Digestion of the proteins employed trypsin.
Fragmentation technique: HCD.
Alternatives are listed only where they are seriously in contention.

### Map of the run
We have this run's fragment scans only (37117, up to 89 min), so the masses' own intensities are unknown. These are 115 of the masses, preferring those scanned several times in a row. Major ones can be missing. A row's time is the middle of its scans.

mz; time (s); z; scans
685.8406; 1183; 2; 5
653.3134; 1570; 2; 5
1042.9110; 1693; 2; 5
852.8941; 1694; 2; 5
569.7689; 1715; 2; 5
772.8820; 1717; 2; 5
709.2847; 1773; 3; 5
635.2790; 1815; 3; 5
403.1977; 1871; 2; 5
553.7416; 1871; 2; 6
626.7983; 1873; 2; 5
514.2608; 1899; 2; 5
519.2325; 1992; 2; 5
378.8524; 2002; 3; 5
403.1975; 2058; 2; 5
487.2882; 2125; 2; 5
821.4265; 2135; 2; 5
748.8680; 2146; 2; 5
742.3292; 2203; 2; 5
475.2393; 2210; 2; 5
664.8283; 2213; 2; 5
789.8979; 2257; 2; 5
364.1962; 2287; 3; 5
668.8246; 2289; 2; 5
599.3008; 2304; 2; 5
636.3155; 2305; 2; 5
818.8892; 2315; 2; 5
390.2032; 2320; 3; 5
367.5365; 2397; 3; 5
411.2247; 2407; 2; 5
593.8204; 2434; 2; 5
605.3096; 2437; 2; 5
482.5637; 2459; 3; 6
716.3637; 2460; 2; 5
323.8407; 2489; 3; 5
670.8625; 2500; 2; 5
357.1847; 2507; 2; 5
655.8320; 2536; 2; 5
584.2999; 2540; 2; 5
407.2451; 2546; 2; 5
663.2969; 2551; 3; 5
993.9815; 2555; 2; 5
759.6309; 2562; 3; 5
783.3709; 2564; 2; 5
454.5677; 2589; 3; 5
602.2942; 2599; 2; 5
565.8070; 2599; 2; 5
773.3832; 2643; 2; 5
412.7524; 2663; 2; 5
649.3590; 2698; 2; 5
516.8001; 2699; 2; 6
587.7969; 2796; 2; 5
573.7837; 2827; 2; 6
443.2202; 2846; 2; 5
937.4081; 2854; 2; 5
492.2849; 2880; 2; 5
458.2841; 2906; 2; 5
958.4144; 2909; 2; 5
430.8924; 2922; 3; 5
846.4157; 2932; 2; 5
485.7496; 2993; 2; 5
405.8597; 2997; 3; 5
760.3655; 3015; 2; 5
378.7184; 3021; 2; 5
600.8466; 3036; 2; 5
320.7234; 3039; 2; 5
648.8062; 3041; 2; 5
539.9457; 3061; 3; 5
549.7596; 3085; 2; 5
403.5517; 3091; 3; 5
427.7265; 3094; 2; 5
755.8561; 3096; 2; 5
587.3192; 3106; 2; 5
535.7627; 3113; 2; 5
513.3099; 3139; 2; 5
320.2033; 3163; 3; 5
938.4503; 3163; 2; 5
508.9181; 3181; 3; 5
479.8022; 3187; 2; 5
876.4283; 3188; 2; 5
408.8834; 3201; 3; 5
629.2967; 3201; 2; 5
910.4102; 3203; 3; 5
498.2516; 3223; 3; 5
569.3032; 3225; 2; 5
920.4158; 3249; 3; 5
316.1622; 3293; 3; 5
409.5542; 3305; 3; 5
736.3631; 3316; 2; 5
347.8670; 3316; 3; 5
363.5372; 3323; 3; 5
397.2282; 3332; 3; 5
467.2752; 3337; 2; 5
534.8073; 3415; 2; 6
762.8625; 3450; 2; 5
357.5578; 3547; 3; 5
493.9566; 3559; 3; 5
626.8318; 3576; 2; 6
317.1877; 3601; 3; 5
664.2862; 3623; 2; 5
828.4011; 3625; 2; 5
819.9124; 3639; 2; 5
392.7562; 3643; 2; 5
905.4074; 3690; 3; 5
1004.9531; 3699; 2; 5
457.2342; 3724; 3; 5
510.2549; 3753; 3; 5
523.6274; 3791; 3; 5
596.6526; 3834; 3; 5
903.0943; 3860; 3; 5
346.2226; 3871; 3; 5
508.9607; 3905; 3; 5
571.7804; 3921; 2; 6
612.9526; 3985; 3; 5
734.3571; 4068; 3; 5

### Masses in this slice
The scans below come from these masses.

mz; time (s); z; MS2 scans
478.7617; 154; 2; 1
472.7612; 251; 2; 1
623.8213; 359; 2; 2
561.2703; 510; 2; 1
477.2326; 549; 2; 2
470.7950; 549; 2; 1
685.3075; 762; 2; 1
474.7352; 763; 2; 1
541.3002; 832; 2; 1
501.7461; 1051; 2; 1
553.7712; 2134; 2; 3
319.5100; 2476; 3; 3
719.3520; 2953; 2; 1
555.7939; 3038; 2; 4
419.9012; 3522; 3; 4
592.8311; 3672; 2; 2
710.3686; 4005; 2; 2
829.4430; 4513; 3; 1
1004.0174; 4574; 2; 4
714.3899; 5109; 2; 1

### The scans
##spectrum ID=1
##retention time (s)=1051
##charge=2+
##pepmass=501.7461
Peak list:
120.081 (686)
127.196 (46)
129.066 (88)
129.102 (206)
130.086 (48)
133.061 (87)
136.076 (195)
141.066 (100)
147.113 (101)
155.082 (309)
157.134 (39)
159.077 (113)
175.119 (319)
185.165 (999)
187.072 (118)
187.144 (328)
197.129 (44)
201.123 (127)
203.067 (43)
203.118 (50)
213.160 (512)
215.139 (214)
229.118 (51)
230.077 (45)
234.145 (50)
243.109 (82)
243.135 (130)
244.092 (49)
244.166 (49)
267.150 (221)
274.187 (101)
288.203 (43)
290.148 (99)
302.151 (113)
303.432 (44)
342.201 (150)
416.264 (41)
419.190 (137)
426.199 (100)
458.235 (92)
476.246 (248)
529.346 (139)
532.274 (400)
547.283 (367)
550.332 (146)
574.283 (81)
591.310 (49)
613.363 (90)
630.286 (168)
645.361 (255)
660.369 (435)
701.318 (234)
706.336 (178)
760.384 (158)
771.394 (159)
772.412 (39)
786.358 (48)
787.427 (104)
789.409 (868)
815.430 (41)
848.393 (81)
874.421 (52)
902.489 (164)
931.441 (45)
Matches:
1. AGNDLLEDR (0.90)
Labelled peaks:
129.066,b2
175.119,y1
243.109,b3
290.148,y2
419.190,y3
532.274,y4
645.361,y5
760.384,y6
874.421,y7
931.441,y8

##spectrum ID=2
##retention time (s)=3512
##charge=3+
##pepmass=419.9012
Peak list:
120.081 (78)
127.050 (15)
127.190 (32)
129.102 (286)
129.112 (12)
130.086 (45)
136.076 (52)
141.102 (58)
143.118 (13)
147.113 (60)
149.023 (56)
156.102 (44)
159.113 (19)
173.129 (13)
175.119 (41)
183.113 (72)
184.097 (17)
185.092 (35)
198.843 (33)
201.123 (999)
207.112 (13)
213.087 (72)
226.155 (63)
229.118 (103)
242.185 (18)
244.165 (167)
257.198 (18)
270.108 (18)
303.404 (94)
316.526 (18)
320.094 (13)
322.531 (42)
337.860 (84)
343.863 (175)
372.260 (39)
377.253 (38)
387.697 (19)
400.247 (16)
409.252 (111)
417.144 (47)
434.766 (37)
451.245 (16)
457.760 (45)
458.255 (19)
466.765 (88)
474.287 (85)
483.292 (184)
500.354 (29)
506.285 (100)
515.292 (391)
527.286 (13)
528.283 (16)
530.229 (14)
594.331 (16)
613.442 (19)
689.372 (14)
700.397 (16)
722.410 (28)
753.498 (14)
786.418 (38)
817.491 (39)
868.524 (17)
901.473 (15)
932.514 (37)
Matches:
1. DLPDGM[Oxidation]IKKPK (0.99)
Labelled peaks:
129.102,y1-H2O
130.086,y1-NH3
147.113,y1
185.092,int(PD-CO)
201.123,a2
213.087,int(PD)
226.155,y2-H2O
229.118,b2
242.185,int(IK)
244.165,y2
257.198,int(KK)
270.108,int(PDG)
343.863,y9³⁺
372.260,y3
377.253,y7-CH4SO²⁺
409.252,y7²⁺
417.144,int(PDGM[Oxidation])
434.766,y8-CH4SO²⁺
457.760,y8-H2O²⁺
458.255,y8-NH3²⁺
466.765,y8²⁺
483.292,y9-CH4SO²⁺
500.354,y4
506.285,y9-H2O²⁺
515.292,y9²⁺
530.229,int(PDGM[Oxidation]I)
613.442,y5
753.498,y7-CH4SO
817.491,y7
868.524,y8-CH4SO
932.514,y8

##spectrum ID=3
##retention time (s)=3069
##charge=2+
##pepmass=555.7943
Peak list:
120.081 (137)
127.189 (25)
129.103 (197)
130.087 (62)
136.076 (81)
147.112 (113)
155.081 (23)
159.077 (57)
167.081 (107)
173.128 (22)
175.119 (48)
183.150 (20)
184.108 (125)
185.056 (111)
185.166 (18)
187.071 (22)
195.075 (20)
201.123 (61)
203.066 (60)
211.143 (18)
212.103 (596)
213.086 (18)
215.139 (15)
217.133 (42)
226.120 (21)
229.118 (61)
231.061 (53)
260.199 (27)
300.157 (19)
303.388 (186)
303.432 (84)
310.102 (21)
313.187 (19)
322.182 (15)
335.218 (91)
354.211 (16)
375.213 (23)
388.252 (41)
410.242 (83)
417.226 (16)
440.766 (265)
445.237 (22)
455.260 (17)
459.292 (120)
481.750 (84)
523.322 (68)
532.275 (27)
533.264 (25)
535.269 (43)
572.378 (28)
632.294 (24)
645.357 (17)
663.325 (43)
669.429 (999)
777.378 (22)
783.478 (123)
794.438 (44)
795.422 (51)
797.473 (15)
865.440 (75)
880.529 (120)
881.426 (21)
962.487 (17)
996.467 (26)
Matches:
1. DDPNPLAQLK (0.99)
Labelled peaks:
129.103,y1-H2O
130.087,y1-NH3
147.112,y1
183.150,int(PL-CO)
184.108,int(PN-CO)
203.066,a2
211.143,int(PL)
212.103,int(PN)
213.086,int(DP)
231.061,b2
260.199,y2
310.102,b3-H2O
313.187,int(LAQ)
335.218,y6²⁺
388.252,y3
410.242,int(PLAQ)
440.766,y8²⁺
459.292,y4
523.322,int(PLAQL)
572.378,y5
669.429,y6
783.478,y7
880.529,y8

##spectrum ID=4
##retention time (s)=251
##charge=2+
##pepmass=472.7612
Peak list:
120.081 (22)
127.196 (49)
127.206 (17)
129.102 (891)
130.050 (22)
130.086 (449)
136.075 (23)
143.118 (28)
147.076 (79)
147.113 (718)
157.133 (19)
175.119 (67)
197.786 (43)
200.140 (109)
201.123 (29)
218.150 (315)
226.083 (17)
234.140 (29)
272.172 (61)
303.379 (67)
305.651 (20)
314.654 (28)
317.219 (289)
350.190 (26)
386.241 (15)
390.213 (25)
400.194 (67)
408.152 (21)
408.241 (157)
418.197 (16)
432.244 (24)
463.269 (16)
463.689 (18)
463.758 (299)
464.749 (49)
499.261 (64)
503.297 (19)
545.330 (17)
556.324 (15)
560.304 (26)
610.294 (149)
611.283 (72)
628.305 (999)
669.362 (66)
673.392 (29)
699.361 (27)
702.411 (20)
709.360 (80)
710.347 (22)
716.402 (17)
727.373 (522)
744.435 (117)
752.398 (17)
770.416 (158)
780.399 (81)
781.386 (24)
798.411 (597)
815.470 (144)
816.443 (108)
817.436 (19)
Matches:
1. ENRIDVAK (0.99)
Labelled peaks:
129.102,y1-H2O
130.086,y1-NH3
147.113,y1
200.140,y2-H2O
201.123,y2-NH3
218.150,y2
226.083,b2-H2O
305.651,b5-H2O²⁺
314.654,b5²⁺
317.219,y3
400.194,b3
408.241,y7²⁺
432.244,y4
463.758,parent-H2O²⁺
499.261,int(NRID)
545.330,y5
610.294,b5-H2O
611.283,b5-NH3
628.305,b5
709.360,b6-H2O
710.347,b6-NH3
727.373,b6
770.416,a7
780.399,b7-H2O
781.386,b7-NH3
798.411,b7
815.470,y7

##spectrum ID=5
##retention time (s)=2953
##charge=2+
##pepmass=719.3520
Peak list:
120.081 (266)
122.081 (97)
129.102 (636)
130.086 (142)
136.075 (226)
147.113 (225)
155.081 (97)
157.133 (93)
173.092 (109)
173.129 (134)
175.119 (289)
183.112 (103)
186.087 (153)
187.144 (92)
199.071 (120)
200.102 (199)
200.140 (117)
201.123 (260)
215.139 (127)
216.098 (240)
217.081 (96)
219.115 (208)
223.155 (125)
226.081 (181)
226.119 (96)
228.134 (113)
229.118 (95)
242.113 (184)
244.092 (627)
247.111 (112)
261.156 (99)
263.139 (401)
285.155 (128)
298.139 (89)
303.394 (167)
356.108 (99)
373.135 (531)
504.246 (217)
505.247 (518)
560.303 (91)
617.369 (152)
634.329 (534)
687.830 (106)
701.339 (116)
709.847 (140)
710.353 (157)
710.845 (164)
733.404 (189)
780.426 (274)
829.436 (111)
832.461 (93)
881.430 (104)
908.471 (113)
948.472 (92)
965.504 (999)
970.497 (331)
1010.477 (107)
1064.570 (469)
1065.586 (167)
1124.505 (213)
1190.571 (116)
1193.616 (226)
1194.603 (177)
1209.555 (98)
Matches:
1. NEEVGQYTELVR with an M+1 precursor (0.99)
Labelled peaks:
136.075,Imm-Y
175.119,y1
216.098,a2
226.081,b2-H2O
244.092,b2
285.155,int(VGQ)
356.108,b3-NH3
373.135,b3
709.847,parent-H2O²⁺
710.353,parent-H2O²⁺+i
780.426,y6
948.472,y8-NH3
965.504,y8
1064.570,y9
1193.616,y10

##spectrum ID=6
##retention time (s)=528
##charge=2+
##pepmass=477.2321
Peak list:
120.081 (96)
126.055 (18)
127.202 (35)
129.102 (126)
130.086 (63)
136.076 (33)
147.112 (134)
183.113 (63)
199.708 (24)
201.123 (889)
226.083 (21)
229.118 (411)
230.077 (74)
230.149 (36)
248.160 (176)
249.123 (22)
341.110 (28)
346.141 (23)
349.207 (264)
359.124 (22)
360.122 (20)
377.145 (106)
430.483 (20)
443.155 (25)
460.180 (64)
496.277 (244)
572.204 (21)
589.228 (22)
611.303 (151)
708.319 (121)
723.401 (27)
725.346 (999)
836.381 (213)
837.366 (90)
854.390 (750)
Matches:
1. VENDFTTK (0.99)
Labelled peaks:
120.081,Imm-F
129.102,y1-H2O
130.086,y1-NH3
147.112,y1
201.123,a2
229.118,b2
230.077,int(ND)
230.149,y2-H2O
248.160,y2
249.123,int(FT)
349.207,y3
377.145,int(NDF)
496.277,y4
611.303,y5
708.319,y6-NH3
725.346,y6
836.381,y7-H2O
837.366,y7-NH3
854.390,y7

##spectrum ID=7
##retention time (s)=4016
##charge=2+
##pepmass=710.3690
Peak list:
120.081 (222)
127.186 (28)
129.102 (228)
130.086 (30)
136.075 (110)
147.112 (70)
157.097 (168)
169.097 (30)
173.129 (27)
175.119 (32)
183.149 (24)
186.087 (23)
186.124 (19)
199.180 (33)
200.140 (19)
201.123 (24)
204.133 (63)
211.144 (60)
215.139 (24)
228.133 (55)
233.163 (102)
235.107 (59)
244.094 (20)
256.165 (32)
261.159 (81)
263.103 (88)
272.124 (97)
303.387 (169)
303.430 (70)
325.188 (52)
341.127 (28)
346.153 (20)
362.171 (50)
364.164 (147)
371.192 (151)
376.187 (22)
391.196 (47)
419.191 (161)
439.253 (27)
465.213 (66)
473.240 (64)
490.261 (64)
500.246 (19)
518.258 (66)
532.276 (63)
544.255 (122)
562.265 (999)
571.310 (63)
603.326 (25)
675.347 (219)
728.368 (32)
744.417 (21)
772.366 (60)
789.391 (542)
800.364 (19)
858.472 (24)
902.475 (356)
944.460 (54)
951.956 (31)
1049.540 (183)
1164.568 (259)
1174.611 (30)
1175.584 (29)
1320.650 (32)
Matches:
1. VGVDFINLPTC[Carbamidomethyl]GK (0.99)
Labelled peaks:
120.081,Imm-F
129.102,a2
130.086,y1-NH3
147.112,y1
157.097,b2
183.149,int(LP-CO)
186.124,y2-H2O
200.140,int(IN-CO)
204.133,y2
211.144,int(LP)
228.133,int(IN)
233.163,int(FI-CO)
235.107,int(DF-CO)
256.165,b3
261.159,int(FI)
263.103,int(DF)
272.124,int(GVD)
325.188,int(NLP)
346.153,y3-H2O
362.171,int(VDF)
364.164,y3
371.192,b4
376.187,int(DFI)
419.191,int(GVDF)
465.213,y4
500.246,b5-H2O
518.258,b5
544.255,y5-H2O
562.265,y5
675.347,y6
772.366,y7-NH3
789.391,y7
858.472,b8
902.475,y8
1049.540,y9
1164.568,y10
1320.650,y12

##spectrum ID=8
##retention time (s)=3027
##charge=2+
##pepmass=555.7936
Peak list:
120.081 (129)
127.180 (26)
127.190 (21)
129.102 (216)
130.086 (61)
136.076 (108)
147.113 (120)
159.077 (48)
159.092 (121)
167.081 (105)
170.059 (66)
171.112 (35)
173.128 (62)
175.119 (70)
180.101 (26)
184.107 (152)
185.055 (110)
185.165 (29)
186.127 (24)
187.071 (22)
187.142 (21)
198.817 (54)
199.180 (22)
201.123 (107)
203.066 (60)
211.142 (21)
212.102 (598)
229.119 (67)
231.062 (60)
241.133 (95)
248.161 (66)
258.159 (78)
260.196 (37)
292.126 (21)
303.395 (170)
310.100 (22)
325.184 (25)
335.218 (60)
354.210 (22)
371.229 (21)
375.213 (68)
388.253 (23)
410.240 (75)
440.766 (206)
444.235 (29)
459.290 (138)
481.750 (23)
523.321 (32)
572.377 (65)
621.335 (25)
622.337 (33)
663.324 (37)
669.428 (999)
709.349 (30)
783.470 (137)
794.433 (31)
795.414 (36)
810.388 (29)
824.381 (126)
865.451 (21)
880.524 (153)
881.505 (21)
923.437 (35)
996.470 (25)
The same precursor as scan 3. Recurring here: that scan's y3, y4, y5, y6, y6²⁺, y7, y8 and y8²⁺.
Matches:
1. DDPNPLAQLK (0.99)
Labelled peaks:
129.102,y1-H2O
130.086,y1-NH3
147.113,y1
203.066,a2
231.062,b2
260.196,y2
310.100,b3-H2O
325.184,int(NPL)
335.218,y6²⁺
371.229,y3-NH3
388.253,y3
410.240,int(PLAQ)
440.766,y8²⁺
459.290,y4
523.321,int(PLAQL)
572.377,y5
621.335,int(PNPLAQ)
669.428,y6
783.470,y7
880.524,y8

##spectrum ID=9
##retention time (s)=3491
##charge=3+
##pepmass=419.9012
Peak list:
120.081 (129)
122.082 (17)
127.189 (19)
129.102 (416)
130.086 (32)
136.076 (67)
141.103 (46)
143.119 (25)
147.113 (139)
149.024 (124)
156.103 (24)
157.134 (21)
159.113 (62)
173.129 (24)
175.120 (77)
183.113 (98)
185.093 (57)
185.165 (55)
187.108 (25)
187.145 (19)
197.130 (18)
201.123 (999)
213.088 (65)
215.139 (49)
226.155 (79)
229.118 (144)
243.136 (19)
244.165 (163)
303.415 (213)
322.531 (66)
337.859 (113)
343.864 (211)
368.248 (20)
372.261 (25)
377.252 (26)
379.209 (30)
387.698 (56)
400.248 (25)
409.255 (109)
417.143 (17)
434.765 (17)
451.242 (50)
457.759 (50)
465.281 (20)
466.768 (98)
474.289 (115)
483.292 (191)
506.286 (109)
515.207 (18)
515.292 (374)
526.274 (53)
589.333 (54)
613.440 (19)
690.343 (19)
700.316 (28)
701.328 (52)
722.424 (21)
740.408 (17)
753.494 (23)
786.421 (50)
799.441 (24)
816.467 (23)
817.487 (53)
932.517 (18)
The same precursor as scan 2 and at about the same time. Recurring here: scan 2's y2, y3, y5, y7²⁺, y8, y8²⁺, y9²⁺ and y9³⁺.
Matches:
1. DLPDGM[Oxidation]IKKPK (0.99)
Labelled peaks:
129.102,y1-H2O
130.086,y1-NH3
147.113,y1
185.093,int(PD-CO)
201.123,a2
213.088,int(PD)
226.155,y2-H2O
229.118,b2
244.165,y2
343.864,y9³⁺
372.261,y3
377.252,y7-CH4SO²⁺
409.255,y7²⁺
417.143,int(PDGM[Oxidation])
434.765,y8-CH4SO²⁺
457.759,y8-H2O²⁺
466.768,y8²⁺
483.292,y9-CH4SO²⁺
506.286,y9-H2O²⁺
515.292,y9²⁺
613.440,y5
753.494,y7-CH4SO
932.517,y8

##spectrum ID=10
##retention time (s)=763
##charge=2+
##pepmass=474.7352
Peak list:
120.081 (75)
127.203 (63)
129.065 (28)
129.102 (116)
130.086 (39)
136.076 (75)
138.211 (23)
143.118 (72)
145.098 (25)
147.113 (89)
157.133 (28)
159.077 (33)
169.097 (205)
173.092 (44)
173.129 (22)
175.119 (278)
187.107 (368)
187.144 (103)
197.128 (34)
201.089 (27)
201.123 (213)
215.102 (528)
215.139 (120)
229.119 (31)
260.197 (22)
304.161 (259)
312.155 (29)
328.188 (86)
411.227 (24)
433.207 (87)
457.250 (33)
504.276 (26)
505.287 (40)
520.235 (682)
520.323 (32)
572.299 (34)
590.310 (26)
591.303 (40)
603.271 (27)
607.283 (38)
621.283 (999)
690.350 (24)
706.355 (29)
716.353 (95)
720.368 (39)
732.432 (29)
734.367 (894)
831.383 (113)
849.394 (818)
Matches:
1. VDLTSEER (0.99)
Labelled peaks:
175.119,y1
187.107,a2
187.144,int(LT-CO)
197.128,int(LT-H2O)
201.123,int(DL-CO)
215.102,b2
215.139,int(LT)
229.119,int(DL)
304.161,y2
328.188,b3
411.227,b4-H2O
433.207,y3
520.235,y4
603.271,y5-H2O
621.283,y5
716.353,y6-H2O
734.367,y6
831.383,y7-H2O
849.394,y7

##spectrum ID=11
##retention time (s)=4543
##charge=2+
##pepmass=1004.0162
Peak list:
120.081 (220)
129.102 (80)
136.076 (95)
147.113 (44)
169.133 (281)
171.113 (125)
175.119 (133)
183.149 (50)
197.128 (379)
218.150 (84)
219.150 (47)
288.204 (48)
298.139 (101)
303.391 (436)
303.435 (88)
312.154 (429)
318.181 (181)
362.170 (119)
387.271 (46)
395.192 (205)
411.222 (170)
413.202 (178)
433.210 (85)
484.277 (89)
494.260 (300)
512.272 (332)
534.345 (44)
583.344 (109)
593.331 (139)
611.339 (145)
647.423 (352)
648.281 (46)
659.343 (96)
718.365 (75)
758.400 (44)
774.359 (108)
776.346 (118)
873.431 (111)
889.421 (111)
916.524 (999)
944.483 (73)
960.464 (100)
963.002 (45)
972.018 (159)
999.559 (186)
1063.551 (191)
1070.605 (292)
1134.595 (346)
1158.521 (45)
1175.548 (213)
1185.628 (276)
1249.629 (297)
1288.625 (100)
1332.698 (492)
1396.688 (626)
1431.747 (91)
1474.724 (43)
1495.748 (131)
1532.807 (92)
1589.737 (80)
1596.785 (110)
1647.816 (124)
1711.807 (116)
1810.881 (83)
Matches:
1. VPVDTVFDAM[Oxidation]PGDLFVLR (0.99)
Labelled peaks:
120.081,Imm-F
169.133,a2
175.119,y1
197.128,b2
288.204,y2
312.154,int(PVD)
362.170,int(VFD)
387.271,y3
411.222,b4
413.202,int(PVDT)
433.210,int(VFDA)
484.277,a5
494.260,b5-H2O
512.272,b5
534.345,y4
583.344,a6
593.331,b6-H2O
611.339,b6
647.423,y5
659.343,int(PVDTVF)
758.400,b7
873.431,b8
916.524,y8
944.483,b9
972.018,parent-CH4SO²⁺
999.559,y9-CH4SO
1063.551,y9
1134.595,y10
1185.628,y11-CH4SO
1249.629,y11
1332.698,y12-CH4SO
1396.688,y12
1495.748,y13
1532.807,y14-CH4SO
1596.785,y14
1711.807,y15
1810.881,y16

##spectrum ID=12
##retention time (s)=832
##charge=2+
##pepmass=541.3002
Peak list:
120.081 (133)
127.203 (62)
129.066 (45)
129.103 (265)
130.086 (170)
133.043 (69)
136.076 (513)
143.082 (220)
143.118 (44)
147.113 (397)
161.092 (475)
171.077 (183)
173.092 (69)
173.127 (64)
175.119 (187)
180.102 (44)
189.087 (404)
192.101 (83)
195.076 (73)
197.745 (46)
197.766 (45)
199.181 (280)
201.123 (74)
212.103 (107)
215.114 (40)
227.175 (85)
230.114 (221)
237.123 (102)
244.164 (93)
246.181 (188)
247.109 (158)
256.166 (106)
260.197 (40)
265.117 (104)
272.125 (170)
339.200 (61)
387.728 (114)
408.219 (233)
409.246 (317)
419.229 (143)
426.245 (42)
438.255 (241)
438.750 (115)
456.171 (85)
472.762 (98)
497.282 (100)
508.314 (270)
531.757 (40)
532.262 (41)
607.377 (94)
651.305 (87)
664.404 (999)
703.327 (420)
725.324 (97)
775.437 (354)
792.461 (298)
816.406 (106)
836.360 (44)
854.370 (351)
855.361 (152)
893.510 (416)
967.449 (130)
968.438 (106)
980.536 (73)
Matches:
1. TSTQGVVYVK (0.99)
Labelled peaks:
129.103,y1-H2O
130.086,y1-NH3
136.076,Imm-Y
147.113,y1
161.092,a2
171.077,b2-H2O
189.087,b2
212.103,int(TQ-H2O)
230.114,int(TQ)
246.181,y2
256.166,int(GVV)
272.125,b3-H2O
409.246,y3
419.229,int(GVVY)
438.255,y8-H2O²⁺
438.750,y8-NH3²⁺
508.314,y4
607.377,y5
664.404,y6
775.437,y7-NH3
792.461,y7
893.510,y8
980.536,y9

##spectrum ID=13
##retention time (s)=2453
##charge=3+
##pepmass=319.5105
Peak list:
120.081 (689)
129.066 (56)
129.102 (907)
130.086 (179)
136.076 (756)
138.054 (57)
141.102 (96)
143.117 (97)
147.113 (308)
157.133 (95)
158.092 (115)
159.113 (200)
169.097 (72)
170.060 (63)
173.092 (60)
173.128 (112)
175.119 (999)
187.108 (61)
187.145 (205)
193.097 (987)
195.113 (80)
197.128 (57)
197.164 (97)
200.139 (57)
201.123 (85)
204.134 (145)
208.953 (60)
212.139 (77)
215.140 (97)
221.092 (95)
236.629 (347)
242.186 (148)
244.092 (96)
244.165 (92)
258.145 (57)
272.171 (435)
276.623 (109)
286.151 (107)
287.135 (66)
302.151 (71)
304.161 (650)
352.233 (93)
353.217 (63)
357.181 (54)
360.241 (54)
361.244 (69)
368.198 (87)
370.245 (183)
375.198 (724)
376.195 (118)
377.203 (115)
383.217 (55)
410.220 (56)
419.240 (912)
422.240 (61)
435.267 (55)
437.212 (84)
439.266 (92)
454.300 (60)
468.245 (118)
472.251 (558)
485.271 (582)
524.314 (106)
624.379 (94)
Matches:
1. KIQDPAER (0.99)
Labelled peaks:
158.092,y1-NH3
175.119,y1
236.629,y4²⁺
242.186,b2
286.151,y2-H2O
287.135,y2-NH3
304.161,y2
352.233,b3-H2O
353.217,b3-NH3
370.245,b3
375.198,y3
468.245,b4-NH3
472.251,y4
485.271,b4

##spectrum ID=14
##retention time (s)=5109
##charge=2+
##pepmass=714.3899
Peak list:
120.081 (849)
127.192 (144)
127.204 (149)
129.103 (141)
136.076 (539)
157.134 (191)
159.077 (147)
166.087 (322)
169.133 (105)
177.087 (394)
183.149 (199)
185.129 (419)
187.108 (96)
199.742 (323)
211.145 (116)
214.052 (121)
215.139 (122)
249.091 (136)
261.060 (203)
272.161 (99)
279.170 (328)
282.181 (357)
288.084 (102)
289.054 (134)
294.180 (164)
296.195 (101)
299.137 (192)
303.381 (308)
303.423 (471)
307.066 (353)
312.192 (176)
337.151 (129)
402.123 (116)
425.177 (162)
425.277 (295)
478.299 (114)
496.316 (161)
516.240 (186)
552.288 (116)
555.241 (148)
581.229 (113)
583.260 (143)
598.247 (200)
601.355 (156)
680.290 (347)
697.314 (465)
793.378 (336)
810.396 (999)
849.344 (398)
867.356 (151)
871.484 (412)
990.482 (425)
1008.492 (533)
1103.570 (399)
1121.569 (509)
Matches: no peptide assigned

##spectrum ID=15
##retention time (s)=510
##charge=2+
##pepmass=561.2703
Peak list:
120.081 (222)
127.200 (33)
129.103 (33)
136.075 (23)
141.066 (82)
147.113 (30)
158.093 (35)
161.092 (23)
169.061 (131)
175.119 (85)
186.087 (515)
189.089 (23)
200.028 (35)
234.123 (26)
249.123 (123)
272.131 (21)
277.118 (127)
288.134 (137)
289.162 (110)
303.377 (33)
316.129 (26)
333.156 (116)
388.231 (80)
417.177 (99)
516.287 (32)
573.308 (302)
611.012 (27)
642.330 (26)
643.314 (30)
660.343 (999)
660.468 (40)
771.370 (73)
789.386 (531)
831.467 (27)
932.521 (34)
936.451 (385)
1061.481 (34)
Matches:
1. ANFESGQVNR (0.99)
Labelled peaks:
120.081,Imm-F
158.093,a2
169.061,b2-NH3
175.119,y1
186.087,b2
249.123,int(FE-CO)
277.118,int(FE)
289.162,y2
316.129,b3-NH3
333.156,b3
388.231,y3
516.287,y4
573.308,y5
642.330,y6-H2O
643.314,y6-NH3
660.343,y6
771.370,y7-H2O
789.386,y7
936.451,y8

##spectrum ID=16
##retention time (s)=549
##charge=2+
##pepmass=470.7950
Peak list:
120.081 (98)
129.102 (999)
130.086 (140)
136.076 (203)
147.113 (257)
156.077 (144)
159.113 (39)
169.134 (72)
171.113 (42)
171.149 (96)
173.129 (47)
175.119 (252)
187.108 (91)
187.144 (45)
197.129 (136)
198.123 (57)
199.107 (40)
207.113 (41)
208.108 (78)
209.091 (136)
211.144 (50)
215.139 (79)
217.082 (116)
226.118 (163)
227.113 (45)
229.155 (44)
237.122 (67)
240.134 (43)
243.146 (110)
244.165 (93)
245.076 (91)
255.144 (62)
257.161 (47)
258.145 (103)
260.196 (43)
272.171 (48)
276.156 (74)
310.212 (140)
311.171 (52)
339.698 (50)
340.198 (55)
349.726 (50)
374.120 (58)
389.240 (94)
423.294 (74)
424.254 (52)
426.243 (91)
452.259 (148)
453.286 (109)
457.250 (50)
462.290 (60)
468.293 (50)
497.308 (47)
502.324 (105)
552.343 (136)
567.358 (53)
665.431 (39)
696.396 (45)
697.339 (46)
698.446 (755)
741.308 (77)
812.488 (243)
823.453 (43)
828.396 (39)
Matches:
1. KNPVLLEK (0.99)
Labelled peaks:
129.102,y1-H2O
130.086,y1-NH3
147.113,y1
226.118,b2-NH3
243.146,b2
258.145,y2-H2O
276.156,y2
310.212,int(PVL)
311.171,int(NPV)
340.198,b3
349.726,y6²⁺
389.240,y3
423.294,int(PVLL)
424.254,int(NPVL)
502.324,y4
552.343,int(PVLLE)
665.431,b6
698.446,y6
812.488,y7

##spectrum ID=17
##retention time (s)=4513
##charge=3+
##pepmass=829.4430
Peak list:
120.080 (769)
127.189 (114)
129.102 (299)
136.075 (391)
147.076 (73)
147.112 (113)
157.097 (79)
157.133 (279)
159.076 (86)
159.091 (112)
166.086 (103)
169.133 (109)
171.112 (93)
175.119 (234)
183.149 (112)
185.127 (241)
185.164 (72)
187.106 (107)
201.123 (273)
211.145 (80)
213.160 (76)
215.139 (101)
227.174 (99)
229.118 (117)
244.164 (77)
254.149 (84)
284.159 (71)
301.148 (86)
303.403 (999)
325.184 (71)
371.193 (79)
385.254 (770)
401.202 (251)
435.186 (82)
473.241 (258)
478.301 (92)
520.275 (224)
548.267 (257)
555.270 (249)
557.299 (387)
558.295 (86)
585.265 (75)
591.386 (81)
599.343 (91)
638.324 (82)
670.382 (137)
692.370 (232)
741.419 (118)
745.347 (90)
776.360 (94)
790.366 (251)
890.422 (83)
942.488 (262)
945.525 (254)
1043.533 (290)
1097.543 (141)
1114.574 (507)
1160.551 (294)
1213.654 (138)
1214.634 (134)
Matches:
1. AITDFIDGGGNVLVATNSAIGDPIR (0.90)
Labelled peaks:
120.080,Imm-F
157.133,a2
159.076,int(SA)
171.112,int(VA)
175.119,y1
183.149,int(PI-CO)
185.127,b2
185.164,int(VL-CO)
201.123,int(ID-CO)
211.145,int(PI)
213.160,int(VL)
215.139,int(IT)
229.118,int(ID)
385.254,y3
401.202,b4
520.275,a5
548.267,b5
557.299,y5
670.382,y6
741.419,y7
890.422,b9
942.488,y9
1043.533,y10
1097.543,y11-NH3
1114.574,y11
1160.551,b12
1213.654,y12

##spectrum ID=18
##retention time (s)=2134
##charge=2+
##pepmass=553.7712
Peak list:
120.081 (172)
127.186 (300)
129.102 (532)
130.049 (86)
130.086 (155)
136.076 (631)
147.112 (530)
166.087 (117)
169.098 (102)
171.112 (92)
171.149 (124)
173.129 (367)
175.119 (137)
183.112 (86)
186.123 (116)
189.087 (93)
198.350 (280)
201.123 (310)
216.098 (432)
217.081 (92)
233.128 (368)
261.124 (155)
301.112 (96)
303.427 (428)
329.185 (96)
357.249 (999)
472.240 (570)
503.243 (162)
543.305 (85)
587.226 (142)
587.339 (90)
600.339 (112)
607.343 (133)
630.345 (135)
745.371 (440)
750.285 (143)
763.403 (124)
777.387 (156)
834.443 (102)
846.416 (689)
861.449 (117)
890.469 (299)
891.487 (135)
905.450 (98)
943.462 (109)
Matches:
1. YPTDSADPLK (0.99)
Labelled peaks:
129.102,y1-H2O
130.086,y1-NH3
136.076,Imm-Y
147.112,y1
189.087,int(TD-CO)
217.081,int(TD)
233.128,a2
261.124,b2
357.249,y3
472.240,y9²⁺
543.305,y5
587.226,int(PTDSAD)
630.345,y6
745.371,y7
750.285,b7
846.416,y8
943.462,y9

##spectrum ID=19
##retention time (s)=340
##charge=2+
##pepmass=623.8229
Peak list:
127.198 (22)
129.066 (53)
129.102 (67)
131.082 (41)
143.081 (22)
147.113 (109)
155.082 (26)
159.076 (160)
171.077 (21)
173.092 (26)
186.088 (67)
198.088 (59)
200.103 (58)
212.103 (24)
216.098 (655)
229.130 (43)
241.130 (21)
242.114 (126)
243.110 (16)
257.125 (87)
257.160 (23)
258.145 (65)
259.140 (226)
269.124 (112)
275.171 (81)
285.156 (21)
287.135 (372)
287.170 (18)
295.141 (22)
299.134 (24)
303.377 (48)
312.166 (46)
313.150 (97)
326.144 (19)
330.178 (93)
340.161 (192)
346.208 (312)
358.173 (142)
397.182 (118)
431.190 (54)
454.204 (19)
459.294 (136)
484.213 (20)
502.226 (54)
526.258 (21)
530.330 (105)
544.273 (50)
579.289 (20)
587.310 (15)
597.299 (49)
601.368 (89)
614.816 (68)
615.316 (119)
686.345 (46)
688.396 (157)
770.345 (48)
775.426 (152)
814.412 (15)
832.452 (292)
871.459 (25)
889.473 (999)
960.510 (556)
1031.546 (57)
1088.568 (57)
Matches:
1. TGGAAGGSSAAIAQK (0.99)
Labelled peaks:
129.066,int(GA)
129.102,y1-H2O
131.082,a2
143.081,int(AA)
147.113,y1
159.076,b2
186.088,int(GGA)
198.088,b3-H2O
200.103,int(AQ)
216.098,b3
257.125,int(GGAA)
257.160,y2-H2O
258.145,y2-NH3
259.140,a4
269.124,b4-H2O
275.171,y2
287.135,b4
330.178,a5
340.161,b5-H2O
346.208,y3
358.173,b5
397.182,b6-H2O
454.204,b7-H2O
459.294,y4
530.330,y5
601.368,y6
614.816,parent-H2O²⁺
615.316,parent-NH3²⁺
688.396,y7
770.345,b11-H2O
775.426,y8
832.452,y9
871.459,y10-H2O
889.473,y10
960.510,y11
1031.546,y12
1088.568,y13

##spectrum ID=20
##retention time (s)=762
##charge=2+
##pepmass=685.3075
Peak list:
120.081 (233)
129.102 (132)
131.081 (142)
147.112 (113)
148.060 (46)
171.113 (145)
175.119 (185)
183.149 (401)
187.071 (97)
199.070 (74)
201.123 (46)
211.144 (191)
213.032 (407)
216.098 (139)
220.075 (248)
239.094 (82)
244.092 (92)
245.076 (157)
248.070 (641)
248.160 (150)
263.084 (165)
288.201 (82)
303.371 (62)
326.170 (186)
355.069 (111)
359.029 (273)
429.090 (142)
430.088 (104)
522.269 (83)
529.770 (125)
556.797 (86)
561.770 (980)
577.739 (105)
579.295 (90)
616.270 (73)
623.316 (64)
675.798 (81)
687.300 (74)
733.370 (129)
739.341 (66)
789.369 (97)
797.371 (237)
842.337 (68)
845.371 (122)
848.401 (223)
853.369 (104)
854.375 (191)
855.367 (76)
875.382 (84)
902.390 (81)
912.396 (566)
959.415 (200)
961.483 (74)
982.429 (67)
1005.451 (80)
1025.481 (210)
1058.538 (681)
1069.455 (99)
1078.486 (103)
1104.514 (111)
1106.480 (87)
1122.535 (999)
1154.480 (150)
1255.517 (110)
Matches:
1. SC[Carbamidomethyl]PLDAM[Oxidation]TTETK (0.99)
Labelled peaks:
129.102,y1-H2O
147.112,y1
220.075,a2
248.070,b2
248.160,y2
326.170,int(PLD)
529.770,y10-CH4SO²⁺
561.770,y10²⁺
579.295,y5
733.370,y7-CH4SO
797.371,y7
848.401,y8-CH4SO
912.396,y8
961.483,y9-CH4SO
1025.481,y9
1058.538,y10-CH4SO
1104.514,y10-H2O
1122.535,y10

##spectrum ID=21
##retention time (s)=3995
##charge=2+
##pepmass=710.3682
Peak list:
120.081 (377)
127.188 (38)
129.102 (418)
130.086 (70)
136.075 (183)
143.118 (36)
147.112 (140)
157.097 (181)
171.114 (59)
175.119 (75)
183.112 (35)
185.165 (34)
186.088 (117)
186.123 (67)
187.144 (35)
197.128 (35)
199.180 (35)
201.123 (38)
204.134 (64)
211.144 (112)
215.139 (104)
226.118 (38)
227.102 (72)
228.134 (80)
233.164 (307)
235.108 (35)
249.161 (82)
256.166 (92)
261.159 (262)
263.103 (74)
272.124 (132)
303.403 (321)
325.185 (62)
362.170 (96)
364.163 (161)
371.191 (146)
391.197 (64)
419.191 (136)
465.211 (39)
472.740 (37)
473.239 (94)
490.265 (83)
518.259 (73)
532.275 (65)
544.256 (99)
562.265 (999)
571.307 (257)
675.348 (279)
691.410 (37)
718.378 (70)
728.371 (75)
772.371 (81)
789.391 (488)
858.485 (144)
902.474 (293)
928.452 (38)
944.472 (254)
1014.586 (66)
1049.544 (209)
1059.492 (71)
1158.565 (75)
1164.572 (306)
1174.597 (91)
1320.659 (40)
The same precursor as scan 7 and at about the same time. Recurring here: that scan's y4, y5, y6, y7, y8, y9, y10 and y12.
Matches:
1. VGVDFINLPTC[Carbamidomethyl]GK (0.99)
Labelled peaks:
120.081,Imm-F
129.102,a2
130.086,y1-NH3
147.112,y1
157.097,b2
186.123,y2-H2O
204.134,y2
211.144,int(LP)
228.134,int(IN)
233.164,int(FI-CO)
235.108,int(DF-CO)
256.166,b3
261.159,int(FI)
263.103,int(DF)
272.124,int(GVD)
325.185,int(NLP)
362.170,int(VDF)
364.163,y3
371.191,b4
419.191,int(GVDF)
465.211,y4
490.265,a5
518.259,b5
544.256,y5-H2O
562.265,y5
675.348,y6
772.371,y7-NH3
789.391,y7
902.474,y8
1049.544,y9
1164.572,y10
1320.659,y12

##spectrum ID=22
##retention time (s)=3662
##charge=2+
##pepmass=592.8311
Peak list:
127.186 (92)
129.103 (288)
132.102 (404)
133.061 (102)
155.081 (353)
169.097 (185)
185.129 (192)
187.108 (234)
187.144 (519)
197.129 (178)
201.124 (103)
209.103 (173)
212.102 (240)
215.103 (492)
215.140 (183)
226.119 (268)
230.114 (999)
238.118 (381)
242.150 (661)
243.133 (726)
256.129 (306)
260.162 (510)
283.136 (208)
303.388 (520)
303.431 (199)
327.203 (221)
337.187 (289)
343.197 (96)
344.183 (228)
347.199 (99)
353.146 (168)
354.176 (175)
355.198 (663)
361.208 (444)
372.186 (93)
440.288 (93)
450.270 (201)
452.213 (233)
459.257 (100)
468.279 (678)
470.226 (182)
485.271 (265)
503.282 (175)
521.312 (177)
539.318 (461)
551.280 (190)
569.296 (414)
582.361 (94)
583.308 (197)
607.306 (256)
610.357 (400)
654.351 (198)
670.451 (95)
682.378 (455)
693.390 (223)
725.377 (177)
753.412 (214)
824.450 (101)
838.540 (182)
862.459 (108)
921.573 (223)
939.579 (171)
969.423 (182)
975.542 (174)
Matches:
1. VDPGTVIAATQL (0.99)
Labelled peaks:
132.102,y1
187.108,a2
215.103,b2
238.118,int(PGT-H2O)
242.150,y2-H2O
243.133,y2-NH3
256.129,int(PGT)
260.162,y2
343.197,y3-H2O
344.183,y3-NH3
355.198,int(PGTV)
361.208,y3
372.186,int(AATQ)
452.213,b5-H2O
468.279,int(PGTVI)
470.226,b5
485.271,y5-H2O
503.282,y5
539.318,int(PGTVIA)
551.280,b6-H2O
569.296,b6
682.378,b7
753.412,b8
824.450,b9

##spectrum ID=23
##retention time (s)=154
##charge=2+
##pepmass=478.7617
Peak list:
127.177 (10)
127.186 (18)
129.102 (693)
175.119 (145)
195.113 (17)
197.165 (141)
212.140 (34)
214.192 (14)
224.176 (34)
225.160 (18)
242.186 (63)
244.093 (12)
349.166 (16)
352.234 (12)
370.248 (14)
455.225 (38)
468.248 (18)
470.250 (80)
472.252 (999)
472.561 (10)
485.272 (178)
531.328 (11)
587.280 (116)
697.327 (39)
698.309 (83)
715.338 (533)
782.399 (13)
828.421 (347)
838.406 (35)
The same neutral mass as scan 13, at another charge, but 38 min earlier. The peaks in common include scan 13's b2, b3, b4, y1 and y4.
Matches:
1. KIQDPAER (0.99)
Labelled peaks:
175.119,y1
214.192,a2
224.176,b2-H2O
225.160,b2-NH3
242.186,b2
244.093,int(QD)
349.166,y6-H2O²⁺
352.234,b3-H2O
370.248,b3
455.225,y4-NH3
468.248,b4-NH3
470.250,parent-NH3²⁺
472.252,y4
485.272,b4
587.280,y5
697.327,y6-H2O
698.309,y6-NH3
715.338,y6
782.399,b7
828.421,y7

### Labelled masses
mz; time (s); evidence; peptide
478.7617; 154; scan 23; KIQDPAER
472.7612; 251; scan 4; ENRIDVAK
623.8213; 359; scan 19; TGGAAGGSSAAIAQK
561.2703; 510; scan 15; ANFESGQVNR
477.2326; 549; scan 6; VENDFTTK
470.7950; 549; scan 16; KNPVLLEK
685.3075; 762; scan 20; SC[Carbamidomethyl]PLDAM[Oxidation]TTETK
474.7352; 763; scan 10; VDLTSEER
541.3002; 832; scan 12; TSTQGVVYVK
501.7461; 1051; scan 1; AGNDLLEDR
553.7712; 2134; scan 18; YPTDSADPLK
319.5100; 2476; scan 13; KIQDPAER
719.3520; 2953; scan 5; NEEVGQYTELVR with an M+1 precursor
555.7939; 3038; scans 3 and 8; DDPNPLAQLK
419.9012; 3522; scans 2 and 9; DLPDGM[Oxidation]IKKPK
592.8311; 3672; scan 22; VDPGTVIAATQL
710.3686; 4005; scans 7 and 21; VGVDFINLPTC[Carbamidomethyl]GK
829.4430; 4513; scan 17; AITDFIDGGGNVLVATNSAIGDPIR
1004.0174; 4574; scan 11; VPVDTVFDAM[Oxidation]PGDLFVLR
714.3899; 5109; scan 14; unknown